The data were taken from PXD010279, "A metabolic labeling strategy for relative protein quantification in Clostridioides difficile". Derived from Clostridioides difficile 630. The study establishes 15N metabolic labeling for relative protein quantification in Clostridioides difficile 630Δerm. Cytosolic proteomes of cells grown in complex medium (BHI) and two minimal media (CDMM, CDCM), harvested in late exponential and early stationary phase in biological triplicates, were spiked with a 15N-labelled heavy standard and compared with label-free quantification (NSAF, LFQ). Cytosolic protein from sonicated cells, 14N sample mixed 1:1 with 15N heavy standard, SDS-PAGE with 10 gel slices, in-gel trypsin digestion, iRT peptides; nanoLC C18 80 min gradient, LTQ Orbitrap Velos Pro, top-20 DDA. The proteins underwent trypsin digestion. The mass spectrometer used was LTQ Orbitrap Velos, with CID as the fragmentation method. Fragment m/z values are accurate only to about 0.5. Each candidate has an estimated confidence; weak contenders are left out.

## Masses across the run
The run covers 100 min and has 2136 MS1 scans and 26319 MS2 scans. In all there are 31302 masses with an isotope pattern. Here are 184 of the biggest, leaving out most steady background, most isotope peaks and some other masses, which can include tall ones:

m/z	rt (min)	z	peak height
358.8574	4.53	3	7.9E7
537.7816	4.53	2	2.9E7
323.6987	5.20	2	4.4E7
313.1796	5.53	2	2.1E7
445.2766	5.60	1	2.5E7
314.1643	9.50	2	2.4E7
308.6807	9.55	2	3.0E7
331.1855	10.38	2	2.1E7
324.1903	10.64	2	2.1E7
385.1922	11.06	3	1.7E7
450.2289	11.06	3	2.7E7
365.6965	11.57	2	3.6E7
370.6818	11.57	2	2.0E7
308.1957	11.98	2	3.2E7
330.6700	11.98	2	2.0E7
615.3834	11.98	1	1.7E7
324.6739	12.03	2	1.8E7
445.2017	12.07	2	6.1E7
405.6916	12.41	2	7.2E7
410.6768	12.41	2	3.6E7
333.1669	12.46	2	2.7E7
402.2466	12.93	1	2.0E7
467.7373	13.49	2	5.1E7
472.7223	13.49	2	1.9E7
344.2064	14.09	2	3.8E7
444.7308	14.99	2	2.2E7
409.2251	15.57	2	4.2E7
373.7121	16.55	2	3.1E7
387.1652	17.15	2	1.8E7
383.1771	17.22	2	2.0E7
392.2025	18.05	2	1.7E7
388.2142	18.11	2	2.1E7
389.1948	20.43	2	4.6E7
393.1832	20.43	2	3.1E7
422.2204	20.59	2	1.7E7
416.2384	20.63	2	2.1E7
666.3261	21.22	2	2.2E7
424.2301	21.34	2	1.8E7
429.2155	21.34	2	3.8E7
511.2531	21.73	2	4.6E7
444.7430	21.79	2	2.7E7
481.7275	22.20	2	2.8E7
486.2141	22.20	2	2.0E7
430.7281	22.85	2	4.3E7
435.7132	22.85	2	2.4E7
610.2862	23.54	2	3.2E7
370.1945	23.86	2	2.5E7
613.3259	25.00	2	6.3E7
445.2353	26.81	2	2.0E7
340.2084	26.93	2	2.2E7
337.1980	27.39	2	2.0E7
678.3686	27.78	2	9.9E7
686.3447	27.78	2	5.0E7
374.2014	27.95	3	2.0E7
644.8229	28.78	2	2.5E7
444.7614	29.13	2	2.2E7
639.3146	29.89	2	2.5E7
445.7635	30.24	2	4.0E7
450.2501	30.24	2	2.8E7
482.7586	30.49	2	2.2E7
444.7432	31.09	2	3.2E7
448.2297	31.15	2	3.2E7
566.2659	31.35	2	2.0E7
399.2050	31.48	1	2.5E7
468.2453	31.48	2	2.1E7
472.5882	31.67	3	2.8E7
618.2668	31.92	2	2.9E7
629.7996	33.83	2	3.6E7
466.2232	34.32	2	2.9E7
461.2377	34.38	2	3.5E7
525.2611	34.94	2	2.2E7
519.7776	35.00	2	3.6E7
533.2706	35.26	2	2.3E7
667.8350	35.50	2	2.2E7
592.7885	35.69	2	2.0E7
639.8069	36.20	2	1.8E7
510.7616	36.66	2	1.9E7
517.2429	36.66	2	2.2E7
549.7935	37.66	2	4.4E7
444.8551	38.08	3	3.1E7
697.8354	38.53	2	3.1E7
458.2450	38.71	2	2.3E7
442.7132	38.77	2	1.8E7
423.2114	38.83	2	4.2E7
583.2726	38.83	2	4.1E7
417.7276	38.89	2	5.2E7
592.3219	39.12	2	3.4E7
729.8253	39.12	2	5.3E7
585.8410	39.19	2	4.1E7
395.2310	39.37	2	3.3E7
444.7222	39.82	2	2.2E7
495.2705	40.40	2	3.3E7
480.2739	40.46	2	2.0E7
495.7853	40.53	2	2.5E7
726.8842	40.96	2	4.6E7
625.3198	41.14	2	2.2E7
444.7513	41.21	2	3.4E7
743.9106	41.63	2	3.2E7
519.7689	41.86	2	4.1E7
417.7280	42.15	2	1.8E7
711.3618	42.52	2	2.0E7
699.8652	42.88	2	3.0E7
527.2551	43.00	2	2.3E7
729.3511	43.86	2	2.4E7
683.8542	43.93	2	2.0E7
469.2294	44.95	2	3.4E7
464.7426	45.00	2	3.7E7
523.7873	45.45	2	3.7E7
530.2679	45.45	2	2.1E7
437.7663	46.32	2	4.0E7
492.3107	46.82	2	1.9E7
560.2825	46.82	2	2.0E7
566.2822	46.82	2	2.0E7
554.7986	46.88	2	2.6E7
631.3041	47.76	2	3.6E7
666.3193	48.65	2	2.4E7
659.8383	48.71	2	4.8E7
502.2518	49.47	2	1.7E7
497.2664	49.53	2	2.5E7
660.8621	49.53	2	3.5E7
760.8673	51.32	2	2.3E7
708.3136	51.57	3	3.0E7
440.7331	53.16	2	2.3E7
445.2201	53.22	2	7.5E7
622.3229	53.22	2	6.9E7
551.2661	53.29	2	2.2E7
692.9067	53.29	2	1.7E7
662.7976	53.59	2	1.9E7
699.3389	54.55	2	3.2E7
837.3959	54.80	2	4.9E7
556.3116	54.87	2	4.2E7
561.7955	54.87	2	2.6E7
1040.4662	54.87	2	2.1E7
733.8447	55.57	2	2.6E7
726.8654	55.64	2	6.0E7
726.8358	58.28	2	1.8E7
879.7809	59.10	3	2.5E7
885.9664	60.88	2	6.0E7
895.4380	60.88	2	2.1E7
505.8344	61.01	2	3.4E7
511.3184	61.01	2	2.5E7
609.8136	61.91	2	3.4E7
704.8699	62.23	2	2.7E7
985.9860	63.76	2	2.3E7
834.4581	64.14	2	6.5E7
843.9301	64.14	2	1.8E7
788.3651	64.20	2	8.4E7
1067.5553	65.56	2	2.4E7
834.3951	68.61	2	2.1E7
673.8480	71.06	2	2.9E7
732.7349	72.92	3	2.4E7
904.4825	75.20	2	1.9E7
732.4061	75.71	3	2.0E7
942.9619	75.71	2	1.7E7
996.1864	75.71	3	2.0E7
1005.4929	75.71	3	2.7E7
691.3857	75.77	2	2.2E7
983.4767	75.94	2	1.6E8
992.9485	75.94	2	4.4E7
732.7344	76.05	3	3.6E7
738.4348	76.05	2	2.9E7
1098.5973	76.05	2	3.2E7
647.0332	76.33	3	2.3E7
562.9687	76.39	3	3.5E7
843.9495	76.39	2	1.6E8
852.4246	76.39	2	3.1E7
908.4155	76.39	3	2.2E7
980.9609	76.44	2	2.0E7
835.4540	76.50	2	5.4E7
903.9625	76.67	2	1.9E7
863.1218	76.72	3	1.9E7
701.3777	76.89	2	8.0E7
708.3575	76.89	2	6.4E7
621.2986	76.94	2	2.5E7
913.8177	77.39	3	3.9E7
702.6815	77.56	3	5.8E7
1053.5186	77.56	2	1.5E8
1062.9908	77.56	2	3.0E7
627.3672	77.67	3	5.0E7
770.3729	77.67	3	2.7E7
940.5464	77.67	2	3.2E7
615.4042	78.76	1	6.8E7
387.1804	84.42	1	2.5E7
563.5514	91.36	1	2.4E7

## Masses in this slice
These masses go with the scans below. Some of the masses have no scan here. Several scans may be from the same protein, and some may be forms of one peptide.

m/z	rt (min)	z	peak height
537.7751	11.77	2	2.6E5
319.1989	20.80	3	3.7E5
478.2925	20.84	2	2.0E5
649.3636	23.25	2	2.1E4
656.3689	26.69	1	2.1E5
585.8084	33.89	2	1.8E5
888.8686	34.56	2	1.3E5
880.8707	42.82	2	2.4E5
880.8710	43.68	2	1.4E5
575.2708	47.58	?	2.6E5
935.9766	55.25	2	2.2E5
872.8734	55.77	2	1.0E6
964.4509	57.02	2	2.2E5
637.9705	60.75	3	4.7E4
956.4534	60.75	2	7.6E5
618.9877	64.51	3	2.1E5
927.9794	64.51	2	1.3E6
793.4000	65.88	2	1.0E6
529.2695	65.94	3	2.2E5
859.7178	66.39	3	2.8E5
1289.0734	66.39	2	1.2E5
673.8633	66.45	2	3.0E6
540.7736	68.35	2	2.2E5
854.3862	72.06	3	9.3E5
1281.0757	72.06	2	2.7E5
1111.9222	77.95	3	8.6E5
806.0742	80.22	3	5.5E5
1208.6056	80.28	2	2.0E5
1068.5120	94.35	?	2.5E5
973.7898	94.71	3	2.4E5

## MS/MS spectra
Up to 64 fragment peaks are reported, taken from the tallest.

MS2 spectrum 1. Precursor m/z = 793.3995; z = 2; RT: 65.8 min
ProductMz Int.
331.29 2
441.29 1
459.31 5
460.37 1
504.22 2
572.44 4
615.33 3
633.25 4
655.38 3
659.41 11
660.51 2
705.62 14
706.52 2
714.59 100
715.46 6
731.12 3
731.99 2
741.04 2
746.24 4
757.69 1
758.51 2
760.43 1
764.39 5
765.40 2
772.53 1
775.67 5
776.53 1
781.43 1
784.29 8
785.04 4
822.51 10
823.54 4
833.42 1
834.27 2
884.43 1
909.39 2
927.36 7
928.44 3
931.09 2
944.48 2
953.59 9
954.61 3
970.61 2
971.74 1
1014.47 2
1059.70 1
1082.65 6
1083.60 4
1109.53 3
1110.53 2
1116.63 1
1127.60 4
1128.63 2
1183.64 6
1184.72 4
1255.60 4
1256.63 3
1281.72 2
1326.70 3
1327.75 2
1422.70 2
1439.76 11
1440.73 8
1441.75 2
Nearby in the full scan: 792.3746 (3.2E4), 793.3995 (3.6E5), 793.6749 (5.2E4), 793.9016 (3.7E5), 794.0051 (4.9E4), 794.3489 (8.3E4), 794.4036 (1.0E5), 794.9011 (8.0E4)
Assignment: ASPFTEMYSLQAIK, probability 0.99
From: 4-hydroxybutyrate dehydrogenase (4-hydroxybutanoate:NAD+ oxidoreductase) (4hbD, Q185L3)
Identified fragments:
ion	m/z
y3 +AIK	331.29
y4 +Q	459.31
y5 +L	572.44
y6 +S	659.41
y7 +Y	822.51
y8 +M	953.59
y9 +E	1082.65
y10 +T	1183.64
y12²⁺ +PF	714.59
b6	633.25
b7 +M	764.39
b8 +Y	927.36
b9 +S	1014.47
b10 +L	1127.60
b11 +Q	1255.60
b12 +A	1326.70
b13 +I	1439.76
y12-H2O²⁺	705.62
b6-H2O	615.33
b8-H2O	909.39
b10-H2O	1109.53
precursor-H2O²⁺	784.29
y4+i	460.37
y6+i	660.51
b7+i	765.40
y7+i	823.54
b8+i	928.44
y8+i	954.61
y9+i	1083.60
b10-H2O+i	1110.53
b10+i	1128.63
y10+i	1184.72
b11+i	1256.63
b12+i	1327.75
b13+i	1440.73

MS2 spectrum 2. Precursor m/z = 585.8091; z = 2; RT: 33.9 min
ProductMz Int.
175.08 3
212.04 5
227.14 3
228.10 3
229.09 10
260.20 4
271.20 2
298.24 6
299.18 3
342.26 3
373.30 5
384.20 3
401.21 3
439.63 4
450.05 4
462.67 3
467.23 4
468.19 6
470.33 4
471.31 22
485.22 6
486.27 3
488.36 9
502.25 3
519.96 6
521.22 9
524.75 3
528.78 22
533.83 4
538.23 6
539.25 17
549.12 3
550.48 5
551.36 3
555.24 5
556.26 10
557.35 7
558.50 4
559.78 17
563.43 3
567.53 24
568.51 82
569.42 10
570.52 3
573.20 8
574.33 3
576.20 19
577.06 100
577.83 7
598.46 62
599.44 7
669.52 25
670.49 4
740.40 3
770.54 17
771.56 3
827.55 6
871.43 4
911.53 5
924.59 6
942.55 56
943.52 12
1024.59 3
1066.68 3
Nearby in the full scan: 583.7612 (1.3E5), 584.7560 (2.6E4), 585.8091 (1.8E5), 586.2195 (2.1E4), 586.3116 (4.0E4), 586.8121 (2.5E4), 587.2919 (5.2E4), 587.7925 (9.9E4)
Assignment: NNN[Deamidated]GTAPGAILK, probability 0.99
From: Putative competence-damage inducible protein (cinA, Q18BS8)
Identified fragments:
ion	m/z
y2 +LK	260.20
y3 +I	373.30
y6 +PGA	598.46
y7 +A	669.52
y8 +T	770.54
y9 +G	827.55
y10 +N[Deamidated]	942.55
y11²⁺ +N	528.78
b2 +NN	229.09
b4 +N[Deamidated]G	401.21
b5 +T	502.25
b6 +A	573.20
b10	911.53
b11 +L	1024.59
y10-H2O	924.59
b2-NH3	212.04
b4-NH3	384.20
b5-NH3	485.22
b6-H2O	555.24
b6-NH3	556.26
precursor-H2O²⁺	577.06
b6+i	574.33
y6+i	599.44
y7+i	670.49
y8+i	771.56
y10+i	943.52

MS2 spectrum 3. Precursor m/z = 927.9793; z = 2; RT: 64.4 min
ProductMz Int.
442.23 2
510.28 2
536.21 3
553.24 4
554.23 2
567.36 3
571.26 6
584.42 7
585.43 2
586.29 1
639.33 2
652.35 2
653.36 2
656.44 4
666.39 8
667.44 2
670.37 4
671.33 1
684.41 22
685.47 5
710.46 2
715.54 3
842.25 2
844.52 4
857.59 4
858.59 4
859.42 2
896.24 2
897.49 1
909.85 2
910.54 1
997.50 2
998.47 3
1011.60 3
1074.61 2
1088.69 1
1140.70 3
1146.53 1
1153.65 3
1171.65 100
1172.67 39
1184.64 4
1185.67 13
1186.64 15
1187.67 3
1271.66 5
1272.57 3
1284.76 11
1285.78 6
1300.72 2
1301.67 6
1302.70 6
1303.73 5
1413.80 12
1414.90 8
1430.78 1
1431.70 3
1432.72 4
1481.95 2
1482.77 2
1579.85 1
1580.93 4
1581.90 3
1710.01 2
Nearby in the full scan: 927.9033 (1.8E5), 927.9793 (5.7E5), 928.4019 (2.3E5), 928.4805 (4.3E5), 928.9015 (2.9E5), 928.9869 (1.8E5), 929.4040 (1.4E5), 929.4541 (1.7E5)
Assignment: GDLGVEIPTEEMPIVQK, probability 0.99
From: Pyruvate kinase (pyk, Q180P2)
Identified fragments:
ion	m/z
y5	584.42
y6 +M	715.54
y7 +E	844.52
y10 +PTE	1171.65
y11 +I	1284.76
y12 +E	1413.80
y15²⁺ +LGV	842.25
b6	571.26
b7 +I	684.41
b10 +PTE	1011.60
b11 +E	1140.70
b12 +M	1271.66
b15 +PIV	1580.93
y5-NH3	567.36
y10-H2O	1153.65
b6-H2O	553.24
b7-H2O	666.39
a7	656.44
b6-H2O+i	554.23
y5+i	585.43
b7-H2O+i	667.44
b7+i	685.47
y10+i	1172.67
b12+i	1272.57
y11+i	1285.78
y12+i	1414.90
b15+i	1581.90

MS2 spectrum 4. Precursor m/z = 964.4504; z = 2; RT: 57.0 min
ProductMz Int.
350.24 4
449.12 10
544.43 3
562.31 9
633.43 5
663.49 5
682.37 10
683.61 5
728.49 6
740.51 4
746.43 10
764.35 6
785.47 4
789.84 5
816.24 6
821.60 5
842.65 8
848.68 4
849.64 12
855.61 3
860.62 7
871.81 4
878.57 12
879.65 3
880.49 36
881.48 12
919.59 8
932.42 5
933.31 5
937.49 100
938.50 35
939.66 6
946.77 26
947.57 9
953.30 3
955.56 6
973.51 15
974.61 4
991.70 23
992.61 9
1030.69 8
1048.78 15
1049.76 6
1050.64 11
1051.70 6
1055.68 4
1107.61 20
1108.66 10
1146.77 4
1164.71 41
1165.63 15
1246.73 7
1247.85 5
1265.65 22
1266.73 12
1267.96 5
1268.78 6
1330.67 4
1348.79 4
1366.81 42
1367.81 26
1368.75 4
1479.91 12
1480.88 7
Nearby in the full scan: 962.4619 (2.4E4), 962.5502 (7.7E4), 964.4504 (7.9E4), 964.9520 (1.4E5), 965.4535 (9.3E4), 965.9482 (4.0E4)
Assignment: SDFVITTGGLGPTGDDM[Oxidation]TK, probability 0.99
From: Putative competence-damage inducible protein (cinA, Q18BS8)
Identified fragments:
ion	m/z
y6	682.37
y8 +PT	880.49
y9 +G	937.49
y10 +L	1050.64
y11 +G	1107.61
y12 +G	1164.71
y13 +T	1265.65
y13²⁺	633.43
y14 +T	1366.81
y15 +I	1479.91
y15²⁺	740.51
b3 +SDF	350.24
b4 +V	449.12
b5 +I	562.31
b6 +T	663.49
b7 +T	764.35
b8 +G	821.60
b9 +G	878.57
b10 +L	991.70
b11 +G	1048.78
b13 +PT	1246.73
y9-H2O	919.59
y12-H2O	1146.77
y14-H2O	1348.79
b5-H2O	544.43
b7-H2O	746.43
b9-H2O	860.62
b10-H2O	973.51
b11-H2O	1030.69
precursor-H2O²⁺	955.56
b9+i	879.65
y8+i	881.48
y9+i	938.50
b10-H2O+i	974.61
b10+i	992.61
b11+i	1049.76
y10+i	1051.70
y11+i	1108.66
y12+i	1165.63
b13+i	1247.85
y13+i	1266.73
y14+i	1367.81
y15+i	1480.88

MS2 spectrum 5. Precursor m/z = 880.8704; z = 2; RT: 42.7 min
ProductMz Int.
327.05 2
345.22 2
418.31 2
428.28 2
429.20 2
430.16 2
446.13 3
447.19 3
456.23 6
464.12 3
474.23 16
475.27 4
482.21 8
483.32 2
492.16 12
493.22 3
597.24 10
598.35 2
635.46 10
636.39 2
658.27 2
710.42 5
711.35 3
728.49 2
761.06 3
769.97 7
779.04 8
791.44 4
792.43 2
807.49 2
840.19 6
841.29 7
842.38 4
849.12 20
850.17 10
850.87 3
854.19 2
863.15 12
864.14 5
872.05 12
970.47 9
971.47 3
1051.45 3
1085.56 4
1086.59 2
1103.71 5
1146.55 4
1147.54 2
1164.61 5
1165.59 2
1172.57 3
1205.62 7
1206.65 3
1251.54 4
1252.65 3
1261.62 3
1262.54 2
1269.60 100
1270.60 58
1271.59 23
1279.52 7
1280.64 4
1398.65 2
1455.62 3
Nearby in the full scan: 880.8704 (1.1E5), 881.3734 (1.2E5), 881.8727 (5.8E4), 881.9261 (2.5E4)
Assignment: FGTGEPSDEMIDSM[Oxidation]TK, probability 0.99
From: 4-hydroxybutyrate dehydrogenase (4-hydroxybutanoate:NAD+ oxidoreductase) (4hbD, Q185L3)
Identified fragments:
ion	m/z
y4	482.21
y5 +D	597.24
y6 +I	710.42
y7 +M	841.29
y8 +E	970.47
y9 +D	1085.56
y10 +S	1172.57
y11 +P	1269.60
y11²⁺	635.46
y12 +E	1398.65
y13 +G	1455.62
y13²⁺	728.49
y14²⁺ +T	779.04
y15²⁺ +G	807.49
b5	492.16
b8 +PSD	791.44
b10 +EM	1051.45
b11 +I	1164.61
b12 +D	1279.52
b4-H2O	345.22
b5-H2O	474.23
b7-H2O	658.27
b11-H2O	1146.55
b12-H2O	1261.62
precursor-H2O²⁺	872.05
b5-H2O+i	475.27
y4+i	483.32
b5+i	493.22
y5+i	598.35
y6+i	711.35
b8+i	792.43
y7+i	842.38
y8+i	971.47
y9+i	1086.59
b11-H2O+i	1147.54
b11+i	1165.59
b12-H2O+i	1262.54
y11+i	1270.60
b12+i	1280.64

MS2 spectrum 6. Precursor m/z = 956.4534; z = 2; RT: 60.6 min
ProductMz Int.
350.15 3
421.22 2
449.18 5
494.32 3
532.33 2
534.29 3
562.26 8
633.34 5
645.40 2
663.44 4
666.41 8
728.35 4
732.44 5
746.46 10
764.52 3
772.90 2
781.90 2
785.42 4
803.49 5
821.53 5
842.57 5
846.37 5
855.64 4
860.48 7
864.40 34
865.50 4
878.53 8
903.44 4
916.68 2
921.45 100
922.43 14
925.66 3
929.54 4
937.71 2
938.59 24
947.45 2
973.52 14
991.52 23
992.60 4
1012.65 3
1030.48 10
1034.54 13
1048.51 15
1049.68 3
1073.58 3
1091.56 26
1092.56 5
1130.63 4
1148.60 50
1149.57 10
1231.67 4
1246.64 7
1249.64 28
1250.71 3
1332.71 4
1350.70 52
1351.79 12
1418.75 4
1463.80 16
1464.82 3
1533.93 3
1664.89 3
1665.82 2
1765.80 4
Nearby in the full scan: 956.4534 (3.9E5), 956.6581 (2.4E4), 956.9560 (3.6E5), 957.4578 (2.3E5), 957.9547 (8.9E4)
Compared with scan 4, this peptide measures about 15.99 Da lighter. Shared peaks include scan 4's b5, b6, b7, b8, b9, b10, b11 and b13. Shifted by that mass: that scan's y6 to 666.41, y8 to 864.40, y9 to 921.45, y10 to 1034.54, y11 to 1091.56.
Assignment: SDFVITTGGLGPTGDDMTK, probability 0.99
From: Putative competence-damage inducible protein (cinA, Q18BS8)
Identified fragments:
ion	m/z
y4	494.32
y6 +GD	666.41
y8 +PT	864.40
y9 +G	921.45
y10 +L	1034.54
y11 +G	1091.56
y12 +G	1148.60
y13 +T	1249.64
y14 +T	1350.70
y15 +I	1463.80
y15²⁺	732.44
y16²⁺ +V	781.90
y17²⁺ +F	855.64
b3 +SDF	350.15
b4 +V	449.18
b5 +I	562.26
b6 +T	663.44
b7 +T	764.52
b8 +G	821.53
b9 +G	878.53
b10 +L	991.52
b11 +G	1048.51
b13 +PT	1246.64
b15 +GD	1418.75
b17 +DM	1664.89
b18 +T	1765.80
y9-H2O	903.44
y11-H2O	1073.58
y12-H2O	1130.63
y13-H2O	1231.67
y14-H2O	1332.71
b6-H2O	645.40
b7-H2O	746.46
b8-H2O	803.49
b9-H2O	860.48
b10-H2O	973.52
b11-H2O	1030.48
a4	421.22
a5	534.29
y8+i	865.50
y9+i	922.43
b10+i	992.60
b11+i	1049.68
y11+i	1092.56
y12+i	1149.57
y13+i	1250.71
y14+i	1351.79
y15+i	1464.82
b17+i	1665.82

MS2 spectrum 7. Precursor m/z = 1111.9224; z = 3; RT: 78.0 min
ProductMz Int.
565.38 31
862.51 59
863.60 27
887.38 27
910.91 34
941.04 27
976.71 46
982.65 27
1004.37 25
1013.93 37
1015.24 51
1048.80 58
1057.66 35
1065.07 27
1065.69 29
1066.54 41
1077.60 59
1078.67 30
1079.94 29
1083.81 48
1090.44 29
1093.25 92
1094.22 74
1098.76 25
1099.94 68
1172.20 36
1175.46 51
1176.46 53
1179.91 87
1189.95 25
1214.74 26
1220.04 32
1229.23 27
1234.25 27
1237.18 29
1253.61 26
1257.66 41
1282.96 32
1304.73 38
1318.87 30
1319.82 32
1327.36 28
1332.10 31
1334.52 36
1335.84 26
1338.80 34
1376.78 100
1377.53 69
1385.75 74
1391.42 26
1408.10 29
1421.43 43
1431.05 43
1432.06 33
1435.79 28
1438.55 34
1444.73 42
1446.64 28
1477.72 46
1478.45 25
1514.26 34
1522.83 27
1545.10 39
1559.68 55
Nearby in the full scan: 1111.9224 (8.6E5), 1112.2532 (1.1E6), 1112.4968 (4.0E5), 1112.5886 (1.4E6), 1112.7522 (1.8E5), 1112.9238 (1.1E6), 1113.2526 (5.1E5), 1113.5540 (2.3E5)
Assignment: LYGIGESNLELEILDIINEQTNPTVALYAK, probability 0.90
From: Putative competence-damage inducible protein (cinA, Q18BS8)
Identified fragments:
ion	m/z
y5	565.38
y8 +PTV	862.51
y9 +N	976.71
y10 +T	1077.60
y12 +EQ	1334.52
y26²⁺	1444.73
b12	1318.87
b16²⁺	887.38
b19²⁺ +INE	1065.07
b21²⁺ +QT	1179.91
b24²⁺ +NPT	1335.84
b27²⁺ +VAL	1477.72
y8+i	863.60
y10+i	1078.67

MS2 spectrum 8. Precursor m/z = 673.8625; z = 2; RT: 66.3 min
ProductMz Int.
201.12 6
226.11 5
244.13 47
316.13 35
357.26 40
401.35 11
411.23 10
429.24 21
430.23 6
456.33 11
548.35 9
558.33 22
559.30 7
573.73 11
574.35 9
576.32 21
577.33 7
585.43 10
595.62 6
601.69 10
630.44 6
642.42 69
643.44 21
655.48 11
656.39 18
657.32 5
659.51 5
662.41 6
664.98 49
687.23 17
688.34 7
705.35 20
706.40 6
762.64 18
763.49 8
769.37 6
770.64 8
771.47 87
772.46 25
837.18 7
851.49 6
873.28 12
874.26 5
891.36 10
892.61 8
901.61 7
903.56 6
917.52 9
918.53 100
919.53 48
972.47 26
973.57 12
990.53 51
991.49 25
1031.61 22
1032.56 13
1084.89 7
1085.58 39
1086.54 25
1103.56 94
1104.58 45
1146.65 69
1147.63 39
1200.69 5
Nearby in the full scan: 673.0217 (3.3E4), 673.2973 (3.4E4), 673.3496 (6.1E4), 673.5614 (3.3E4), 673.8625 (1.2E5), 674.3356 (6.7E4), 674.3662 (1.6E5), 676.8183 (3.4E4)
Assignment: SIDLFEGEVLPK, probability 0.99
From: 4-hydroxybutyrate dehydrogenase (4-hydroxybutanoate:NAD+ oxidoreductase) (4hbD, Q185L3)
Identified fragments:
ion	m/z
y2 +PK	244.13
y3 +L	357.26
y4 +V	456.33
y5 +E	585.43
y6 +G	642.42
y7 +E	771.47
y8 +F	918.53
y9 +L	1031.61
y10 +D	1146.65
y10²⁺	573.73
y11²⁺ +I	630.44
b2 +SI	201.12
b3 +D	316.13
b4 +L	429.24
b5 +F	576.32
b6 +E	705.35
b8 +GE	891.36
b9 +V	990.53
b10 +L	1103.56
b11 +P	1200.69
y2-H2O	226.11
y8-NH3	901.61
b4-H2O	411.23
b5-H2O	558.33
b9-H2O	972.47
b10-H2O	1085.58
a4	401.35
a5	548.35
precursor-H2O²⁺	664.98
b4+i	430.23
b5+i	577.33
y6+i	643.44
b6+i	706.40
y7+i	772.46
y8+i	919.53
b9-H2O+i	973.57
b9+i	991.49
y9+i	1032.56
b10-H2O+i	1086.54
b10+i	1104.58
y10+i	1147.63

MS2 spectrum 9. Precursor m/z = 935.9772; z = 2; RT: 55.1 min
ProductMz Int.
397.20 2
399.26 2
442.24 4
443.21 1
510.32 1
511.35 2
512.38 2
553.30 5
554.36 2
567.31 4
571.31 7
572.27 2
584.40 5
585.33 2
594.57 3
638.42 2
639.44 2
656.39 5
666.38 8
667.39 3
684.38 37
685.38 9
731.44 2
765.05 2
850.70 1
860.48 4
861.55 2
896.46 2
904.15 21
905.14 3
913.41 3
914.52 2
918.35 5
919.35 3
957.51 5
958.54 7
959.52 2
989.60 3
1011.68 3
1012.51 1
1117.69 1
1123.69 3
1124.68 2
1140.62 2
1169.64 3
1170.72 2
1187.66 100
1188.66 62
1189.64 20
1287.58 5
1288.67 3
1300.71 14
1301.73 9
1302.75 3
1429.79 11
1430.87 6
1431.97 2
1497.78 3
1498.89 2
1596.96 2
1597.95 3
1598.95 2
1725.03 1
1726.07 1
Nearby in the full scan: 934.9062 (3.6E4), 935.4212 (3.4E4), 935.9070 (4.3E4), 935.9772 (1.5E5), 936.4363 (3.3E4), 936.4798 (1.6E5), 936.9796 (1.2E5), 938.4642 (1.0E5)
Compared with scan 3, this peptide measures about 16.00 Da heavier. Shared peaks include that scan's b6, b7, b11 and y5. Shifted by that mass: that scan's b12 to 1287.58, y6 to 731.44, y7 to 860.48, y10 to 1187.66, y11 to 1300.71.
Assignment: GDLGVEIPTEEM[Oxidation]PIVQK, probability 0.99
From: Pyruvate kinase (pyk, Q180P2)
Identified fragments:
ion	m/z
y5	584.40
y6 +M[Oxidation]	731.44
y7 +E	860.48
y8 +E	989.60
y10 +PT	1187.66
y10²⁺	594.57
y11 +I	1300.71
y12 +E	1429.79
b5	442.24
b6 +E	571.31
b7 +I	684.38
b11	1140.62
b12 +M[Oxidation]	1287.58
b14 +PI	1497.78
y5-NH3	567.31
y10-H2O	1169.64
b6-H2O	553.30
b7-H2O	666.38
a7	656.39
b5+i	443.21
b6-H2O+i	554.36
b6+i	572.27
y5+i	585.33
b7+i	685.38
y7+i	861.55
y10-H2O+i	1170.72
y10+i	1188.66
b12+i	1288.67
y11+i	1301.73
y12+i	1430.87
b14+i	1498.89

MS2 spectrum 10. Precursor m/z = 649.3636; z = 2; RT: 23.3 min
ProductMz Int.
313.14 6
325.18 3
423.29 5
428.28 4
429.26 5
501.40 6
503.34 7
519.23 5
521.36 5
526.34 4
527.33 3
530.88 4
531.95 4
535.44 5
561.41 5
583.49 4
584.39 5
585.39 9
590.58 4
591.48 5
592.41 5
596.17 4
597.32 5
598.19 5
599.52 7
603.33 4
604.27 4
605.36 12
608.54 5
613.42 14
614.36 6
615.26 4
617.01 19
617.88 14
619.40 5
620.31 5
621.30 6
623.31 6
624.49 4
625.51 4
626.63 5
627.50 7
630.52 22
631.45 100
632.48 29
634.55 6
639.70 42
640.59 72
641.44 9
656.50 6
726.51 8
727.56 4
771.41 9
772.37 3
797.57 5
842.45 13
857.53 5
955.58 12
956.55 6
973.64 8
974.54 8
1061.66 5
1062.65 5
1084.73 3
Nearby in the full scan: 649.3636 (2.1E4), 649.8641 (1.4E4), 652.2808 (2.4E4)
Assignment: NNNGTAPGAILKK, probability 0.90
From: Putative competence-damage inducible protein (cinA, Q18BS8)
Identified fragments:
ion	m/z
y4	501.40
y7 +PGA	726.51
y8 +A	797.57
y10 +GT	955.58
y12²⁺ +NN	592.41
b3-H2O	325.18
precursor-H2O²⁺	640.59
y7+i	727.56
y10+i	956.55

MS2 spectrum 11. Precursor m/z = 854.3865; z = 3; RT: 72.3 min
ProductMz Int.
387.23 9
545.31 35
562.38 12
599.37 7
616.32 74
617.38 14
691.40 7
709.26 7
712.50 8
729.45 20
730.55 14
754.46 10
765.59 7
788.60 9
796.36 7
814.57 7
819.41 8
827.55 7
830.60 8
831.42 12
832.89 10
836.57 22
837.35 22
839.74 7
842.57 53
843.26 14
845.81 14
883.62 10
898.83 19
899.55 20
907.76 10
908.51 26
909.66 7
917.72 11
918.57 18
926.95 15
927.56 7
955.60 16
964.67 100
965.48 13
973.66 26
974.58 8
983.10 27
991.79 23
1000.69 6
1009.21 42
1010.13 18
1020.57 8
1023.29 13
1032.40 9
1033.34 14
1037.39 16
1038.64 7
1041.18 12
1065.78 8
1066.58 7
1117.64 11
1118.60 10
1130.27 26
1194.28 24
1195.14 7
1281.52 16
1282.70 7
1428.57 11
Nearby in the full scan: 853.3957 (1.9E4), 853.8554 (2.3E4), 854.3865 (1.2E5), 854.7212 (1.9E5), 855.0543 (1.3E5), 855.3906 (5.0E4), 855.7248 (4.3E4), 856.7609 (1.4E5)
Assignment: EYGMVESQIDEFTDSTIANQQR, probability 0.99
From: 4-hydroxybutyrate dehydrogenase (4-hydroxybutanoate:NAD+ oxidoreductase) (4hbD, Q185L3)
Identified fragments:
ion	m/z
y4	545.31
y5 +A	616.32
y6 +I	729.45
y7 +T	830.60
y14²⁺	819.41
y15²⁺ +Q	883.62
y16²⁺ +S	926.95
y17²⁺ +E	991.79
y18²⁺ +V	1041.18
b6	709.26
b7 +S	796.36
b9 +QI	1037.39
b11 +DE	1281.52
b12 +F	1428.57
b13²⁺ +T	765.59
b17²⁺	973.66
b18²⁺ +A	1009.21
b20²⁺ +NQ	1130.27
b21²⁺ +Q	1194.28
y5-NH3	599.37
y6-NH3	712.50
y8-H2O	899.55
b6-H2O	691.40
b17-H2O²⁺	964.67
y5+i	617.38
b11+i	1282.70

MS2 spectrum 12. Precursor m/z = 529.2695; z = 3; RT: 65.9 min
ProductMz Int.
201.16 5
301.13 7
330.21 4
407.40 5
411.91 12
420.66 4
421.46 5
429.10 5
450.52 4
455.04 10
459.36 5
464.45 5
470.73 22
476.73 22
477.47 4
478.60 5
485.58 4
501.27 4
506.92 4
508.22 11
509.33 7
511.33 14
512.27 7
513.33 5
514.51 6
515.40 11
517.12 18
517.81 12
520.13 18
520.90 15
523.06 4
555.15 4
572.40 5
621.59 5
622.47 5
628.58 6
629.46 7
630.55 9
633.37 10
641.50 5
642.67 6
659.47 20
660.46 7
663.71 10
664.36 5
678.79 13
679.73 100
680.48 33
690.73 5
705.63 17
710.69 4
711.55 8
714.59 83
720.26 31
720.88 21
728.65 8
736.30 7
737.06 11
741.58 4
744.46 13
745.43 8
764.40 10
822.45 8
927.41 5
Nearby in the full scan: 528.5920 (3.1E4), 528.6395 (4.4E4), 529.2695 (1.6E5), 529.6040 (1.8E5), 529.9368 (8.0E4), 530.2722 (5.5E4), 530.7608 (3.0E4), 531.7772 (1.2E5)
The same neutral mass as scan 1, in a different charge state and at about the same time. Shared peaks include that scan's b6, b7, b8, y4, y5, y6, y7 and y12²⁺.
Assignment: ASPFTEMYSLQAIK, probability 0.90
From: 4-hydroxybutyrate dehydrogenase (4-hydroxybutanoate:NAD+ oxidoreductase) (4hbD, Q185L3)
Identified fragments:
ion	m/z
y4	459.36
y5 +L	572.40
y6 +S	659.47
y7 +Y	822.45
y7²⁺	411.91
y8²⁺ +M	477.47
y12²⁺	714.59
b6	633.37
b7 +M	764.40
b8 +Y	927.41
b8²⁺	464.45
b12²⁺	663.71
b13²⁺ +I	720.26
y6-H2O	641.50
y12-H2O²⁺	705.63
y6+i	660.46

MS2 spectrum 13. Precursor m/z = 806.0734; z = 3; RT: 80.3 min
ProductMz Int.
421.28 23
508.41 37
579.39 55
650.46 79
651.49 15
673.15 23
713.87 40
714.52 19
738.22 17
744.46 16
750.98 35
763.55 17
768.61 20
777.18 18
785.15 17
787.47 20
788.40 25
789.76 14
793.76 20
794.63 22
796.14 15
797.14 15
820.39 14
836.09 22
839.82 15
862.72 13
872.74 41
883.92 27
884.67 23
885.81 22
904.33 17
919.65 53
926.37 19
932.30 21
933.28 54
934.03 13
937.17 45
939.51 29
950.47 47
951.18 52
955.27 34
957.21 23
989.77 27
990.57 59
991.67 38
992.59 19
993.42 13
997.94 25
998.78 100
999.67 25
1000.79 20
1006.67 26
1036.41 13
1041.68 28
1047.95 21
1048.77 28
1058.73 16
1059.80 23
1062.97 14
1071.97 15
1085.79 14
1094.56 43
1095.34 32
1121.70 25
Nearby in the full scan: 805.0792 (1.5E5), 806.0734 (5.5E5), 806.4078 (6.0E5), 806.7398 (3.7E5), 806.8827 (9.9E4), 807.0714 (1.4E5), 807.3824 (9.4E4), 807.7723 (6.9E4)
Assignment: DISDIEFGISQGIDYIAASFVR, probability 0.99
From: Pyruvate kinase (pyk, Q180P2)
Identified fragments:
ion	m/z
y3 +FVR	421.28
y4 +S	508.41
y5 +A	579.39
y6 +A	650.46
y7 +I	763.55
y9 +DY	1041.68
y13²⁺	713.87
y16²⁺ +FGI	872.74
y17²⁺ +E	937.17
y20²⁺ +SDI	1094.56
b7	820.39
b9 +GI	990.57
b16²⁺	883.92
b17²⁺ +A	919.65
b18²⁺ +A	955.27
b19²⁺ +S	998.78
b21²⁺ +FV	1121.70
y6+i	651.49
b9+i	991.67

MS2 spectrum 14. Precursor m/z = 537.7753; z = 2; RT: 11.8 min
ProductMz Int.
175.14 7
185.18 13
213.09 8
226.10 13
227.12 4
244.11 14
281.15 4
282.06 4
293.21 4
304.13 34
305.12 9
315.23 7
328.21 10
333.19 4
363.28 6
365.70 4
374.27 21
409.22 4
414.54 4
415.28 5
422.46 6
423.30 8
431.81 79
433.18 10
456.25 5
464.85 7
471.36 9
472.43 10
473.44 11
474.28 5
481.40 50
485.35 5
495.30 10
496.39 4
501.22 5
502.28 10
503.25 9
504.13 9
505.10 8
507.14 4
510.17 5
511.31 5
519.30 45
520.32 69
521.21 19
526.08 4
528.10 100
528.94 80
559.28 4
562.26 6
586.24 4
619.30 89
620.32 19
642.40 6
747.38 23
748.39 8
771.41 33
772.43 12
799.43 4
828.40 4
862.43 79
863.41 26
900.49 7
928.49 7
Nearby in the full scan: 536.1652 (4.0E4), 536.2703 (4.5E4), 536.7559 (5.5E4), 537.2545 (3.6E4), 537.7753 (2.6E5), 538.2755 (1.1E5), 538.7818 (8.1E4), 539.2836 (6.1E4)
Assignment: IVDKGEEER, probability 0.99
From: 4-hydroxybutyrate dehydrogenase (4-hydroxybutanoate:NAD+ oxidoreductase) (4hbD, Q185L3)
Identified fragments:
ion	m/z
y1 +R	175.14
y2 +E	304.13
y3 +E	433.18
y4 +E	562.26
y5 +G	619.30
y6 +K	747.38
y6²⁺	374.27
y7 +D	862.43
y7²⁺	431.81
y8²⁺ +V	481.40
b2 +IV	213.09
b3 +D	328.21
b4 +K	456.25
b6 +GE	642.40
b7 +E	771.41
b8 +E	900.49
y3-H2O	415.28
y8-H2O²⁺	472.43
b5-H2O	495.30
a2	185.18
a5	485.35
y5+i	620.32
y6+i	748.39
b7+i	772.43
y7+i	863.41

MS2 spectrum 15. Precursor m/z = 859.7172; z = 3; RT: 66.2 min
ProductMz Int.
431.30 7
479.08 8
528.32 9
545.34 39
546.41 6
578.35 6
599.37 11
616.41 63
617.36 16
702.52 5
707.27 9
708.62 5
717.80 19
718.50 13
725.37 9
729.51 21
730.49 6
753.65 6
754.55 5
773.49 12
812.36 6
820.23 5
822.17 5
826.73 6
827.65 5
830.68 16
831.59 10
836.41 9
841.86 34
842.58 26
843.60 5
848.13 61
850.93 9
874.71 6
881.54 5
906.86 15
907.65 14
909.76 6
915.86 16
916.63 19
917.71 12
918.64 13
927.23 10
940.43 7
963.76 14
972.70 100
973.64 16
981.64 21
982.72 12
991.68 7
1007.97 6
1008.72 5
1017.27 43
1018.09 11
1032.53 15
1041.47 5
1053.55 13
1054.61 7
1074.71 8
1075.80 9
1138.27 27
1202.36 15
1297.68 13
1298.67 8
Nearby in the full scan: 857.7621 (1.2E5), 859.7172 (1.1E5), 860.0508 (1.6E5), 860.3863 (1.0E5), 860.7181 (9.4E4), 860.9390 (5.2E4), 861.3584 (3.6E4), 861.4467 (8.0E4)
Compared with scan 11, the neutral mass is about 15.99 Da heavier. The peaks in common include that scan's y4, y5, y6, y16²⁺ and y17²⁺. Moved by the same mass, divided by the ion's charge: that scan's b6 to 725.37, b7 to 812.36, b9 to 1053.55, b11 to 1297.68, b13²⁺ to 773.49.
Assignment: EYGM[Oxidation]VESQIDEFTDSTIANQQR, probability 0.99
From: 4-hydroxybutyrate dehydrogenase (4-hydroxybutanoate:NAD+ oxidoreductase) (4hbD, Q185L3)
Identified fragments:
ion	m/z
y3 +QQR	431.30
y4 +N	545.34
y5 +A	616.41
y6 +I	729.51
y9 +DST	1032.53
y16²⁺	927.23
y17²⁺ +E	991.68
b6	725.37
b7 +S	812.36
b8 +Q	940.43
b9 +I	1053.55
b11 +DE	1297.68
b13²⁺ +FT	773.49
b17²⁺	981.64
b18²⁺ +A	1017.27
b20²⁺ +NQ	1138.27
b21²⁺ +Q	1202.36
y4-NH3	528.32
y5-NH3	599.37
b5-H2O	578.35
b6-H2O	707.27
b17-H2O²⁺	972.70
y7 or b14²⁺	830.68
y4+i	546.41
y5+i	617.36
y6+i	730.49
b9+i	1054.61
b11+i	1298.67

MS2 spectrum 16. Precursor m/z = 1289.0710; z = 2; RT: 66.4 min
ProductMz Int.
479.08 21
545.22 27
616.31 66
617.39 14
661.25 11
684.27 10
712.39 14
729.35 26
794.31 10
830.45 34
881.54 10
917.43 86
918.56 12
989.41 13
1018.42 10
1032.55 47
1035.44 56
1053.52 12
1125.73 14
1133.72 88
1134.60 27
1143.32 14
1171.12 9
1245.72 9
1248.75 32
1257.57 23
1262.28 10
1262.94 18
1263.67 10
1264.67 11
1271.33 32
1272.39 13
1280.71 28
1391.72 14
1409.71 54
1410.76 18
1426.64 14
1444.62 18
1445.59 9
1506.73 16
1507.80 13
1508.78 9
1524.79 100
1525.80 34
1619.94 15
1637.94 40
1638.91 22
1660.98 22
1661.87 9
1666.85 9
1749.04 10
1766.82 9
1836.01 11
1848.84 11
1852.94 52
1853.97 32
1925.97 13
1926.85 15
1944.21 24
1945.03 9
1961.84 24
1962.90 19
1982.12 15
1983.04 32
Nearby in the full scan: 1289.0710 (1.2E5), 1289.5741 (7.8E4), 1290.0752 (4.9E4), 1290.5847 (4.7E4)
Same neutral mass as scan 15, in a different charge state and at about the same time. Shared peaks include scan 15's b9, y4, y5, y6 and y9.
Assignment: EYGM[Oxidation]VESQIDEFTDSTIANQQR, probability 0.99
From: 4-hydroxybutyrate dehydrogenase (4-hydroxybutanoate:NAD+ oxidoreductase) (4hbD, Q185L3)
Identified fragments:
ion	m/z
y4	545.22
y5 +A	616.31
y6 +I	729.35
y7 +T	830.45
y8 +S	917.43
y9 +D	1032.55
y10 +T	1133.72
y11 +F	1280.71
y12 +E	1409.71
y13 +D	1524.79
y14 +I	1637.94
y16 +SQ	1852.94
y17 +E	1982.12
y20²⁺ +GM[Oxidation]V	1143.32
b9	1053.52
b12 +DEF	1444.62
b16	1848.84
b17 +I	1961.84
y6-NH3	712.39
y11-NH3	1263.67
y12-H2O	1391.72
y13-H2O	1506.73
b4-H2O	479.08
b7-H2O	794.31
b9-H2O	1035.44
b12-H2O	1426.64
y5+i	617.39
y8+i	918.56
y10+i	1134.60
y12+i	1410.76
b12+i	1445.59
y13-H2O+i	1507.80
y13+i	1525.80
y14+i	1638.91
y16+i	1853.97
b17+i	1962.90

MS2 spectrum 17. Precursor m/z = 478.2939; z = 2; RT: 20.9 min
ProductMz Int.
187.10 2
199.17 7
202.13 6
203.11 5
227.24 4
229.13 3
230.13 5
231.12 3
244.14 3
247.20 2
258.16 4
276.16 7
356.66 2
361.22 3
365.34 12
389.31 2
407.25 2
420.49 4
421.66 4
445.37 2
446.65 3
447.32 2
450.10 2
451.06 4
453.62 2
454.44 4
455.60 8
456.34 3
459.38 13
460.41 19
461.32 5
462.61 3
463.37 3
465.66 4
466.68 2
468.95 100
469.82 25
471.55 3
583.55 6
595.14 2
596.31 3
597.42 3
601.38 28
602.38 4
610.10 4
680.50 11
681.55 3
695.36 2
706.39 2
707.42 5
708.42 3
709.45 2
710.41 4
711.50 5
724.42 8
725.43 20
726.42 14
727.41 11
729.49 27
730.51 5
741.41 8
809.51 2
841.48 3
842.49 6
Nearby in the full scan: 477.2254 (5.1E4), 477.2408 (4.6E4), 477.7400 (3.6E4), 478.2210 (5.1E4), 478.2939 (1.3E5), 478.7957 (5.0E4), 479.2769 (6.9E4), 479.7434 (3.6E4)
Assignment: LIKPVEEK, probability 0.95
From: Putative competence-damage inducible protein (cinA, Q18BS8)
Identified fragments:
ion	m/z
y2 +EK	276.16
y5 +PVE	601.38
y6 +K	729.49
y6²⁺	365.34
y7 +I	842.49
b2 +LI	227.24
b6	680.50
b7 +E	809.51
y2-H2O	258.16
y6-H2O	711.50
a2	199.17
precursor-H2O²⁺	468.95
y5+i	602.38
b6+i	681.55
y6+i	730.51

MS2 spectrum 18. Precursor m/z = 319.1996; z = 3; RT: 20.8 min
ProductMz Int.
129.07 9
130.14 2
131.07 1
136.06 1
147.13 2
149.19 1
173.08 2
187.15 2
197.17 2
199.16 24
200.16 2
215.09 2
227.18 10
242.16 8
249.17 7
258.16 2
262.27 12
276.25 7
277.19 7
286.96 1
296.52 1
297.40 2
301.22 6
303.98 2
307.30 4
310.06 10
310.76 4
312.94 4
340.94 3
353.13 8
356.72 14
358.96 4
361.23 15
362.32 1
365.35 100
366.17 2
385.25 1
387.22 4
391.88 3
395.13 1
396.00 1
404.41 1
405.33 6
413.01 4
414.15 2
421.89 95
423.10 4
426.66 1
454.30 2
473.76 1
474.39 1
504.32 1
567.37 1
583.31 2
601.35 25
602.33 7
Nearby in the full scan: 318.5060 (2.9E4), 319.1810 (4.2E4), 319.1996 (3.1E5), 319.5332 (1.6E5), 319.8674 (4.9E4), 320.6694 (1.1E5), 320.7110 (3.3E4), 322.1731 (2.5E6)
The same neutral mass as scan 17, in a different charge state and at about the same time. Shared peaks include that scan's b2, y5 and y6²⁺.
Assignment: LIKPVEEK, probability 0.99
From: Putative competence-damage inducible protein (cinA, Q18BS8)
Identified fragments:
ion	m/z
y1 +K	147.13
y5	601.35
y5²⁺	301.22
y6²⁺ +K	365.35
y7²⁺ +I	421.89
b2 +LI	227.18
b6²⁺	340.94
y1-H2O	129.07
y2-H2O	258.16
y3-H2O	387.22
a2	199.16
y5+i	602.33

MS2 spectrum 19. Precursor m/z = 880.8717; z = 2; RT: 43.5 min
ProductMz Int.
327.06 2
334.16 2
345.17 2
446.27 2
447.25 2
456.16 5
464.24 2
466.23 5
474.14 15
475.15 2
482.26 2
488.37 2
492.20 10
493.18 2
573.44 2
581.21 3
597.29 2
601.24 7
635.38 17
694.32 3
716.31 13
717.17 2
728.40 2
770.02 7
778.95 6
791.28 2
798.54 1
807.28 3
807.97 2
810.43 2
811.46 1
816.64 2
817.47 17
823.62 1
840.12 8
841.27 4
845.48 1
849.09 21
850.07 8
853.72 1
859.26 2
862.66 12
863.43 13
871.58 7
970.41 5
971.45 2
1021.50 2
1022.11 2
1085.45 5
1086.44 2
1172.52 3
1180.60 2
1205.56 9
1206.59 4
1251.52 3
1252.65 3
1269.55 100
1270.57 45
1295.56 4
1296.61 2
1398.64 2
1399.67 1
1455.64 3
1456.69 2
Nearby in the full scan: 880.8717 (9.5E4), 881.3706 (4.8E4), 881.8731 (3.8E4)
The same precursor as scan 5. A modification may sit on another residue here, which would move the fragments between the two sites. Recurring here: that scan's y10, y11, y11²⁺, y12, y13, y13²⁺, y14²⁺ and y15²⁺.
Assignment: FGTGEPSDEM[Oxidation]IDSMTK, probability 0.99
From: 4-hydroxybutyrate dehydrogenase (4-hydroxybutanoate:NAD+ oxidoreductase) (4hbD, Q185L3)
Identified fragments:
ion	m/z
y4	466.23
y5 +D	581.21
y6 +I	694.32
y8 +EM[Oxidation]	970.41
y9 +D	1085.45
y10 +S	1172.52
y11 +P	1269.55
y11²⁺	635.38
y12 +E	1398.64
y13 +G	1455.64
y13²⁺	728.40
y14²⁺ +T	778.95
y15²⁺ +G	807.28
b5	492.20
b8 +PSD	791.28
b12	1295.56
y11-H2O	1251.52
b4-H2O	345.17
b5-H2O	474.14
a5	464.24
b5+i	493.18
y8+i	971.45
y9+i	1086.44
y11-H2O+i	1252.65
y11+i	1270.57
b12+i	1296.61
y12+i	1399.67
y13+i	1456.69

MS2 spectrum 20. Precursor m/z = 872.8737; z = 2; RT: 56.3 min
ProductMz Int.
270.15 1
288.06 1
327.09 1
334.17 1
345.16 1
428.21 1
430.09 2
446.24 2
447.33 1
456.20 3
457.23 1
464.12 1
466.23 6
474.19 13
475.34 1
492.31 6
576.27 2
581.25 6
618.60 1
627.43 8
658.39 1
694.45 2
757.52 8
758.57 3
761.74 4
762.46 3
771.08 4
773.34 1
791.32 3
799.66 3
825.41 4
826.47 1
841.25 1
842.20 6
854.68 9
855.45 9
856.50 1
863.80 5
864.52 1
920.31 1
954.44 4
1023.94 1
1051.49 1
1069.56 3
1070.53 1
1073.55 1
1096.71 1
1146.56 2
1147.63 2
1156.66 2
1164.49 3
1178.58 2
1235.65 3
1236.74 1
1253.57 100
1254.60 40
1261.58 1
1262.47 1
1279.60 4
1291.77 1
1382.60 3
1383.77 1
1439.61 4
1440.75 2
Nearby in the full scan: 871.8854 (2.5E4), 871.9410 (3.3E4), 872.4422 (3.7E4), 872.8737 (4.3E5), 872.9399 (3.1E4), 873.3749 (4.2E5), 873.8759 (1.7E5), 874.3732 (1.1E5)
Against scan 5, the neutral mass is about 15.99 Da lighter. Shared peaks include that scan's b5, b8, b11 and b12. Shifted by that mass: that scan's y4 to 466.23, y5 to 581.25, y6 to 694.45, y7 to 825.41, y8 to 954.44.
Assignment: FGTGEPSDEMIDSMTK, probability 0.99
From: 4-hydroxybutyrate dehydrogenase (4-hydroxybutanoate:NAD+ oxidoreductase) (4hbD, Q185L3)
Identified fragments:
ion	m/z
y4	466.23
y5 +D	581.25
y6 +I	694.45
y7 +M	825.41
y8 +E	954.44
y9 +D	1069.56
y11 +PS	1253.57
y11²⁺	627.43
y12 +E	1382.60
y13 +G	1439.61
y14²⁺ +T	771.08
b5	492.31
b8 +PSD	791.32
b11 +EMI	1164.49
b12 +D	1279.60
y11-H2O	1235.65
b5-H2O	474.19
precursor-H2O²⁺	863.80
b5-H2O+i	475.34
y7+i	826.47
y9+i	1070.53
y11-H2O+i	1236.74
y11+i	1254.60
y12+i	1383.77
y13+i	1440.75

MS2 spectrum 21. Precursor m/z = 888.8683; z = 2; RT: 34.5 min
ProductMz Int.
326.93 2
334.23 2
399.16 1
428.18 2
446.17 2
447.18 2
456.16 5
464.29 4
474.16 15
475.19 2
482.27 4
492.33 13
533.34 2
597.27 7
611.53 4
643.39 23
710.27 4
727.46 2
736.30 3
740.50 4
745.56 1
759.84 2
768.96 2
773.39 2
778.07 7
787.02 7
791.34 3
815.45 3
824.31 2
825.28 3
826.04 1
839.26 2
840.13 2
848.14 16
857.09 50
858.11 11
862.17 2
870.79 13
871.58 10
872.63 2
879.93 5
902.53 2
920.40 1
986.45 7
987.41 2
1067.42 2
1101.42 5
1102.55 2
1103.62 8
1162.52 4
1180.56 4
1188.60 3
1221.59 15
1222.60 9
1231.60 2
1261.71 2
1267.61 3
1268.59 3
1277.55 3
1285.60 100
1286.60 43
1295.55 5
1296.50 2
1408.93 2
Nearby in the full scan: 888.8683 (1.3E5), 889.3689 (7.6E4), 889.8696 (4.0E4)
Relative to scan 19, this peptide measures about 15.99 Da heavier. Recurring here: that scan's b5, b8 and b12. Shifted by that mass: that scan's y4 to 482.27, y5 to 597.27, y6 to 710.27, y8 to 986.45, y9 to 1101.42.
Assignment: FGTGEPSDEM[Oxidation]IDSM[Oxidation]TK, probability 0.99
From: 4-hydroxybutyrate dehydrogenase (4-hydroxybutanoate:NAD+ oxidoreductase) (4hbD, Q185L3)
Identified fragments:
ion	m/z
y4	482.27
y5 +D	597.27
y6 +I	710.27
y8 +EM[Oxidation]	986.45
y9 +D	1101.42
y10 +S	1188.60
y11 +P	1285.60
y11²⁺	643.39
y13²⁺ +GE	736.30
y14²⁺ +T	787.02
y15²⁺ +G	815.45
b5	492.33
b8 +PSD	791.34
b9 +E	920.40
b10 +M[Oxidation]	1067.42
b11 +I	1180.56
b12 +D	1295.55
b5-H2O	474.16
b8-H2O	773.39
b11-H2O	1162.52
b12-H2O	1277.55
precursor-H2O²⁺	879.93
b5-H2O+i	475.19
y8+i	987.41
y9+i	1102.55
y11+i	1286.60
b12+i	1296.50

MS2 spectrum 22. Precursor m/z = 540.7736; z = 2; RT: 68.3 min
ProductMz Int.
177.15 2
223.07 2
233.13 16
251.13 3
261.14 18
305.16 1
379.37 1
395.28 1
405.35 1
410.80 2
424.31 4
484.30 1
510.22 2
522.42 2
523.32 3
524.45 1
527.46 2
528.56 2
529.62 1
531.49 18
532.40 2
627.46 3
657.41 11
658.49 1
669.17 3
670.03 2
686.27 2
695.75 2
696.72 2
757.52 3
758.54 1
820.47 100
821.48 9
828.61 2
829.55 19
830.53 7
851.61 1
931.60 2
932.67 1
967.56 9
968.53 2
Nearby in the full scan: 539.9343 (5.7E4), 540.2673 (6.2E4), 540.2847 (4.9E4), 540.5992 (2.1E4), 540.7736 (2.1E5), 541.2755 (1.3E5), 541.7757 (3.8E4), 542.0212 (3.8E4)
Assignment: IFYFDTFK, probability 0.99
From: 4-hydroxybutyrate dehydrogenase (4-hydroxybutanoate:NAD+ oxidoreductase) (4hbD, Q185L3)
Identified fragments:
ion	m/z
y3 +TFK	395.28
y4 +D	510.22
y5 +F	657.41
y6 +Y	820.47
y7 +F	967.56
b2 +IF	261.14
b3 +Y	424.31
a2	233.13
y5+i	658.49
y6+i	821.48
y7+i	968.53

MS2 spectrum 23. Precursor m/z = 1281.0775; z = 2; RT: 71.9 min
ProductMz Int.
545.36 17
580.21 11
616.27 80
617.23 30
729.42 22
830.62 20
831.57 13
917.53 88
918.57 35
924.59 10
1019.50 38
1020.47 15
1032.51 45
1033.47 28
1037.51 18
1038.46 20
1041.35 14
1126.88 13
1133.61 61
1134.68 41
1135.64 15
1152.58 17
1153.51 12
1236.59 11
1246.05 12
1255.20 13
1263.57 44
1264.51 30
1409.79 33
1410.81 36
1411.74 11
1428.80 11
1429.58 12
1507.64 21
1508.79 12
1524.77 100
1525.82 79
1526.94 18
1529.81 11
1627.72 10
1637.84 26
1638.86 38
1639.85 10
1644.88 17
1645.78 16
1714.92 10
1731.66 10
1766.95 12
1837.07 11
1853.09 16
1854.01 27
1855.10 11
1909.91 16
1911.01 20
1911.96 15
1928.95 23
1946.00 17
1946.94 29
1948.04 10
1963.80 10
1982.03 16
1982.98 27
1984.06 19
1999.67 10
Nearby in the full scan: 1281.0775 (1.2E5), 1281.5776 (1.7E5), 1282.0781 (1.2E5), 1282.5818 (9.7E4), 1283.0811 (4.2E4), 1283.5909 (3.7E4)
Same neutral mass as scan 11, in a different charge state and at about the same time. The peaks in common include scan 11's b9, y4, y5, y6 and y7.
Assignment: EYGMVESQIDEFTDSTIANQQR, probability 0.98
From: 4-hydroxybutyrate dehydrogenase (4-hydroxybutanoate:NAD+ oxidoreductase) (4hbD, Q185L3)
Identified fragments:
ion	m/z
y4	545.36
y5 +A	616.27
y6 +I	729.42
y7 +T	830.62
y8 +S	917.53
y9 +D	1032.51
y10 +T	1133.61
y12 +EF	1409.79
y13 +D	1524.77
y14 +I	1637.84
y17 +ESQ	1982.03
b5	580.21
b9	1037.51
b10 +D	1152.58
b13 +EFT	1529.81
b15 +DS	1731.66
b17 +TI	1946.00
b9-H2O	1019.50
b11-H2O	1263.57
b14-NH3	1627.72
b17-NH3	1928.95
y5+i	617.23
y7+i	831.57
y8+i	918.57
y9+i	1033.47
y10+i	1134.68
b10+i	1153.51
b11-H2O+i	1264.51
y13+i	1525.82

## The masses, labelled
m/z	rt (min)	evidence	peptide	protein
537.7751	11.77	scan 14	IVDKGEEER	4hbD
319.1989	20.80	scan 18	LIKPVEEK	cinA
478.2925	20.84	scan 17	LIKPVEEK	cinA
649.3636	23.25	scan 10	NNNGTAPGAILKK	cinA
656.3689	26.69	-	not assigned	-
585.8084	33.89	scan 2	NNN[Deamidated]GTAPGAILK	cinA
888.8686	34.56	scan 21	FGTGEPSDEM[Oxidation]IDSM[Oxidation]TK	4hbD
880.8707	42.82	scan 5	FGTGEPSDEMIDSM[Oxidation]TK	4hbD
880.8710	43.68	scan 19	FGTGEPSDEM[Oxidation]IDSMTK	4hbD
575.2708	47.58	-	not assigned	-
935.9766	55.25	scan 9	GDLGVEIPTEEM[Oxidation]PIVQK	pyk
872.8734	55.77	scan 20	FGTGEPSDEMIDSMTK	4hbD
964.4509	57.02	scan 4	SDFVITTGGLGPTGDDM[Oxidation]TK	cinA
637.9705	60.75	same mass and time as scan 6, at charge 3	SDFVITTGGLGPTGDDMTK	cinA
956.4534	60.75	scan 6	SDFVITTGGLGPTGDDMTK	cinA
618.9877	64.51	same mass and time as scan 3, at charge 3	GDLGVEIPTEEMPIVQK	pyk
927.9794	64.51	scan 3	GDLGVEIPTEEMPIVQK	pyk
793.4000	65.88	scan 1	ASPFTEMYSLQAIK	4hbD
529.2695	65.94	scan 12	ASPFTEMYSLQAIK	4hbD
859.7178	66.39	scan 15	EYGM[Oxidation]VESQIDEFTDSTIANQQR	4hbD
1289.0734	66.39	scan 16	EYGM[Oxidation]VESQIDEFTDSTIANQQR	4hbD
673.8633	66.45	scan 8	SIDLFEGEVLPK	4hbD
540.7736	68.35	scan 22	IFYFDTFK	4hbD
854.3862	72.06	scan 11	EYGMVESQIDEFTDSTIANQQR	4hbD
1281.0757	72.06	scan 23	EYGMVESQIDEFTDSTIANQQR	4hbD
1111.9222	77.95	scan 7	LYGIGESNLELEILDIINEQTNPTVALYAK	cinA
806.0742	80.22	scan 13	DISDIEFGISQGIDYIAASFVR	pyk
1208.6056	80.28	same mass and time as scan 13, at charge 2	DISDIEFGISQGIDYIAASFVR	pyk
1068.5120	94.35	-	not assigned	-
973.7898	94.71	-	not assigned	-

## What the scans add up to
- Scans 1, 5, 8, 11, 12, 14, 15, 16, 19, 20, 21, 22 and 23: 6 peptides of 4-hydroxybutyrate dehydrogenase (4-hydroxybutanoate:NAD+ oxidoreductase) (4hbD, Q185L3). These scans cover residues 10-17, 57-72, 105-116, 196-209, 218-226 and 329-350 of its 372 residues.
- Scans 2, 4, 6, 7, 10, 17 and 18: 5 peptides of Putative competence-damage inducible protein (cinA, Q18BS8). These scans cover residues 60-78, 129-141, 183-212 and 233-240 of its 418 residues.
- Scans 3, 9 and 13: 2 peptides of Pyruvate kinase (pyk, Q180P2). These scans cover residues 176-197 and 247-263 of its 586 residues.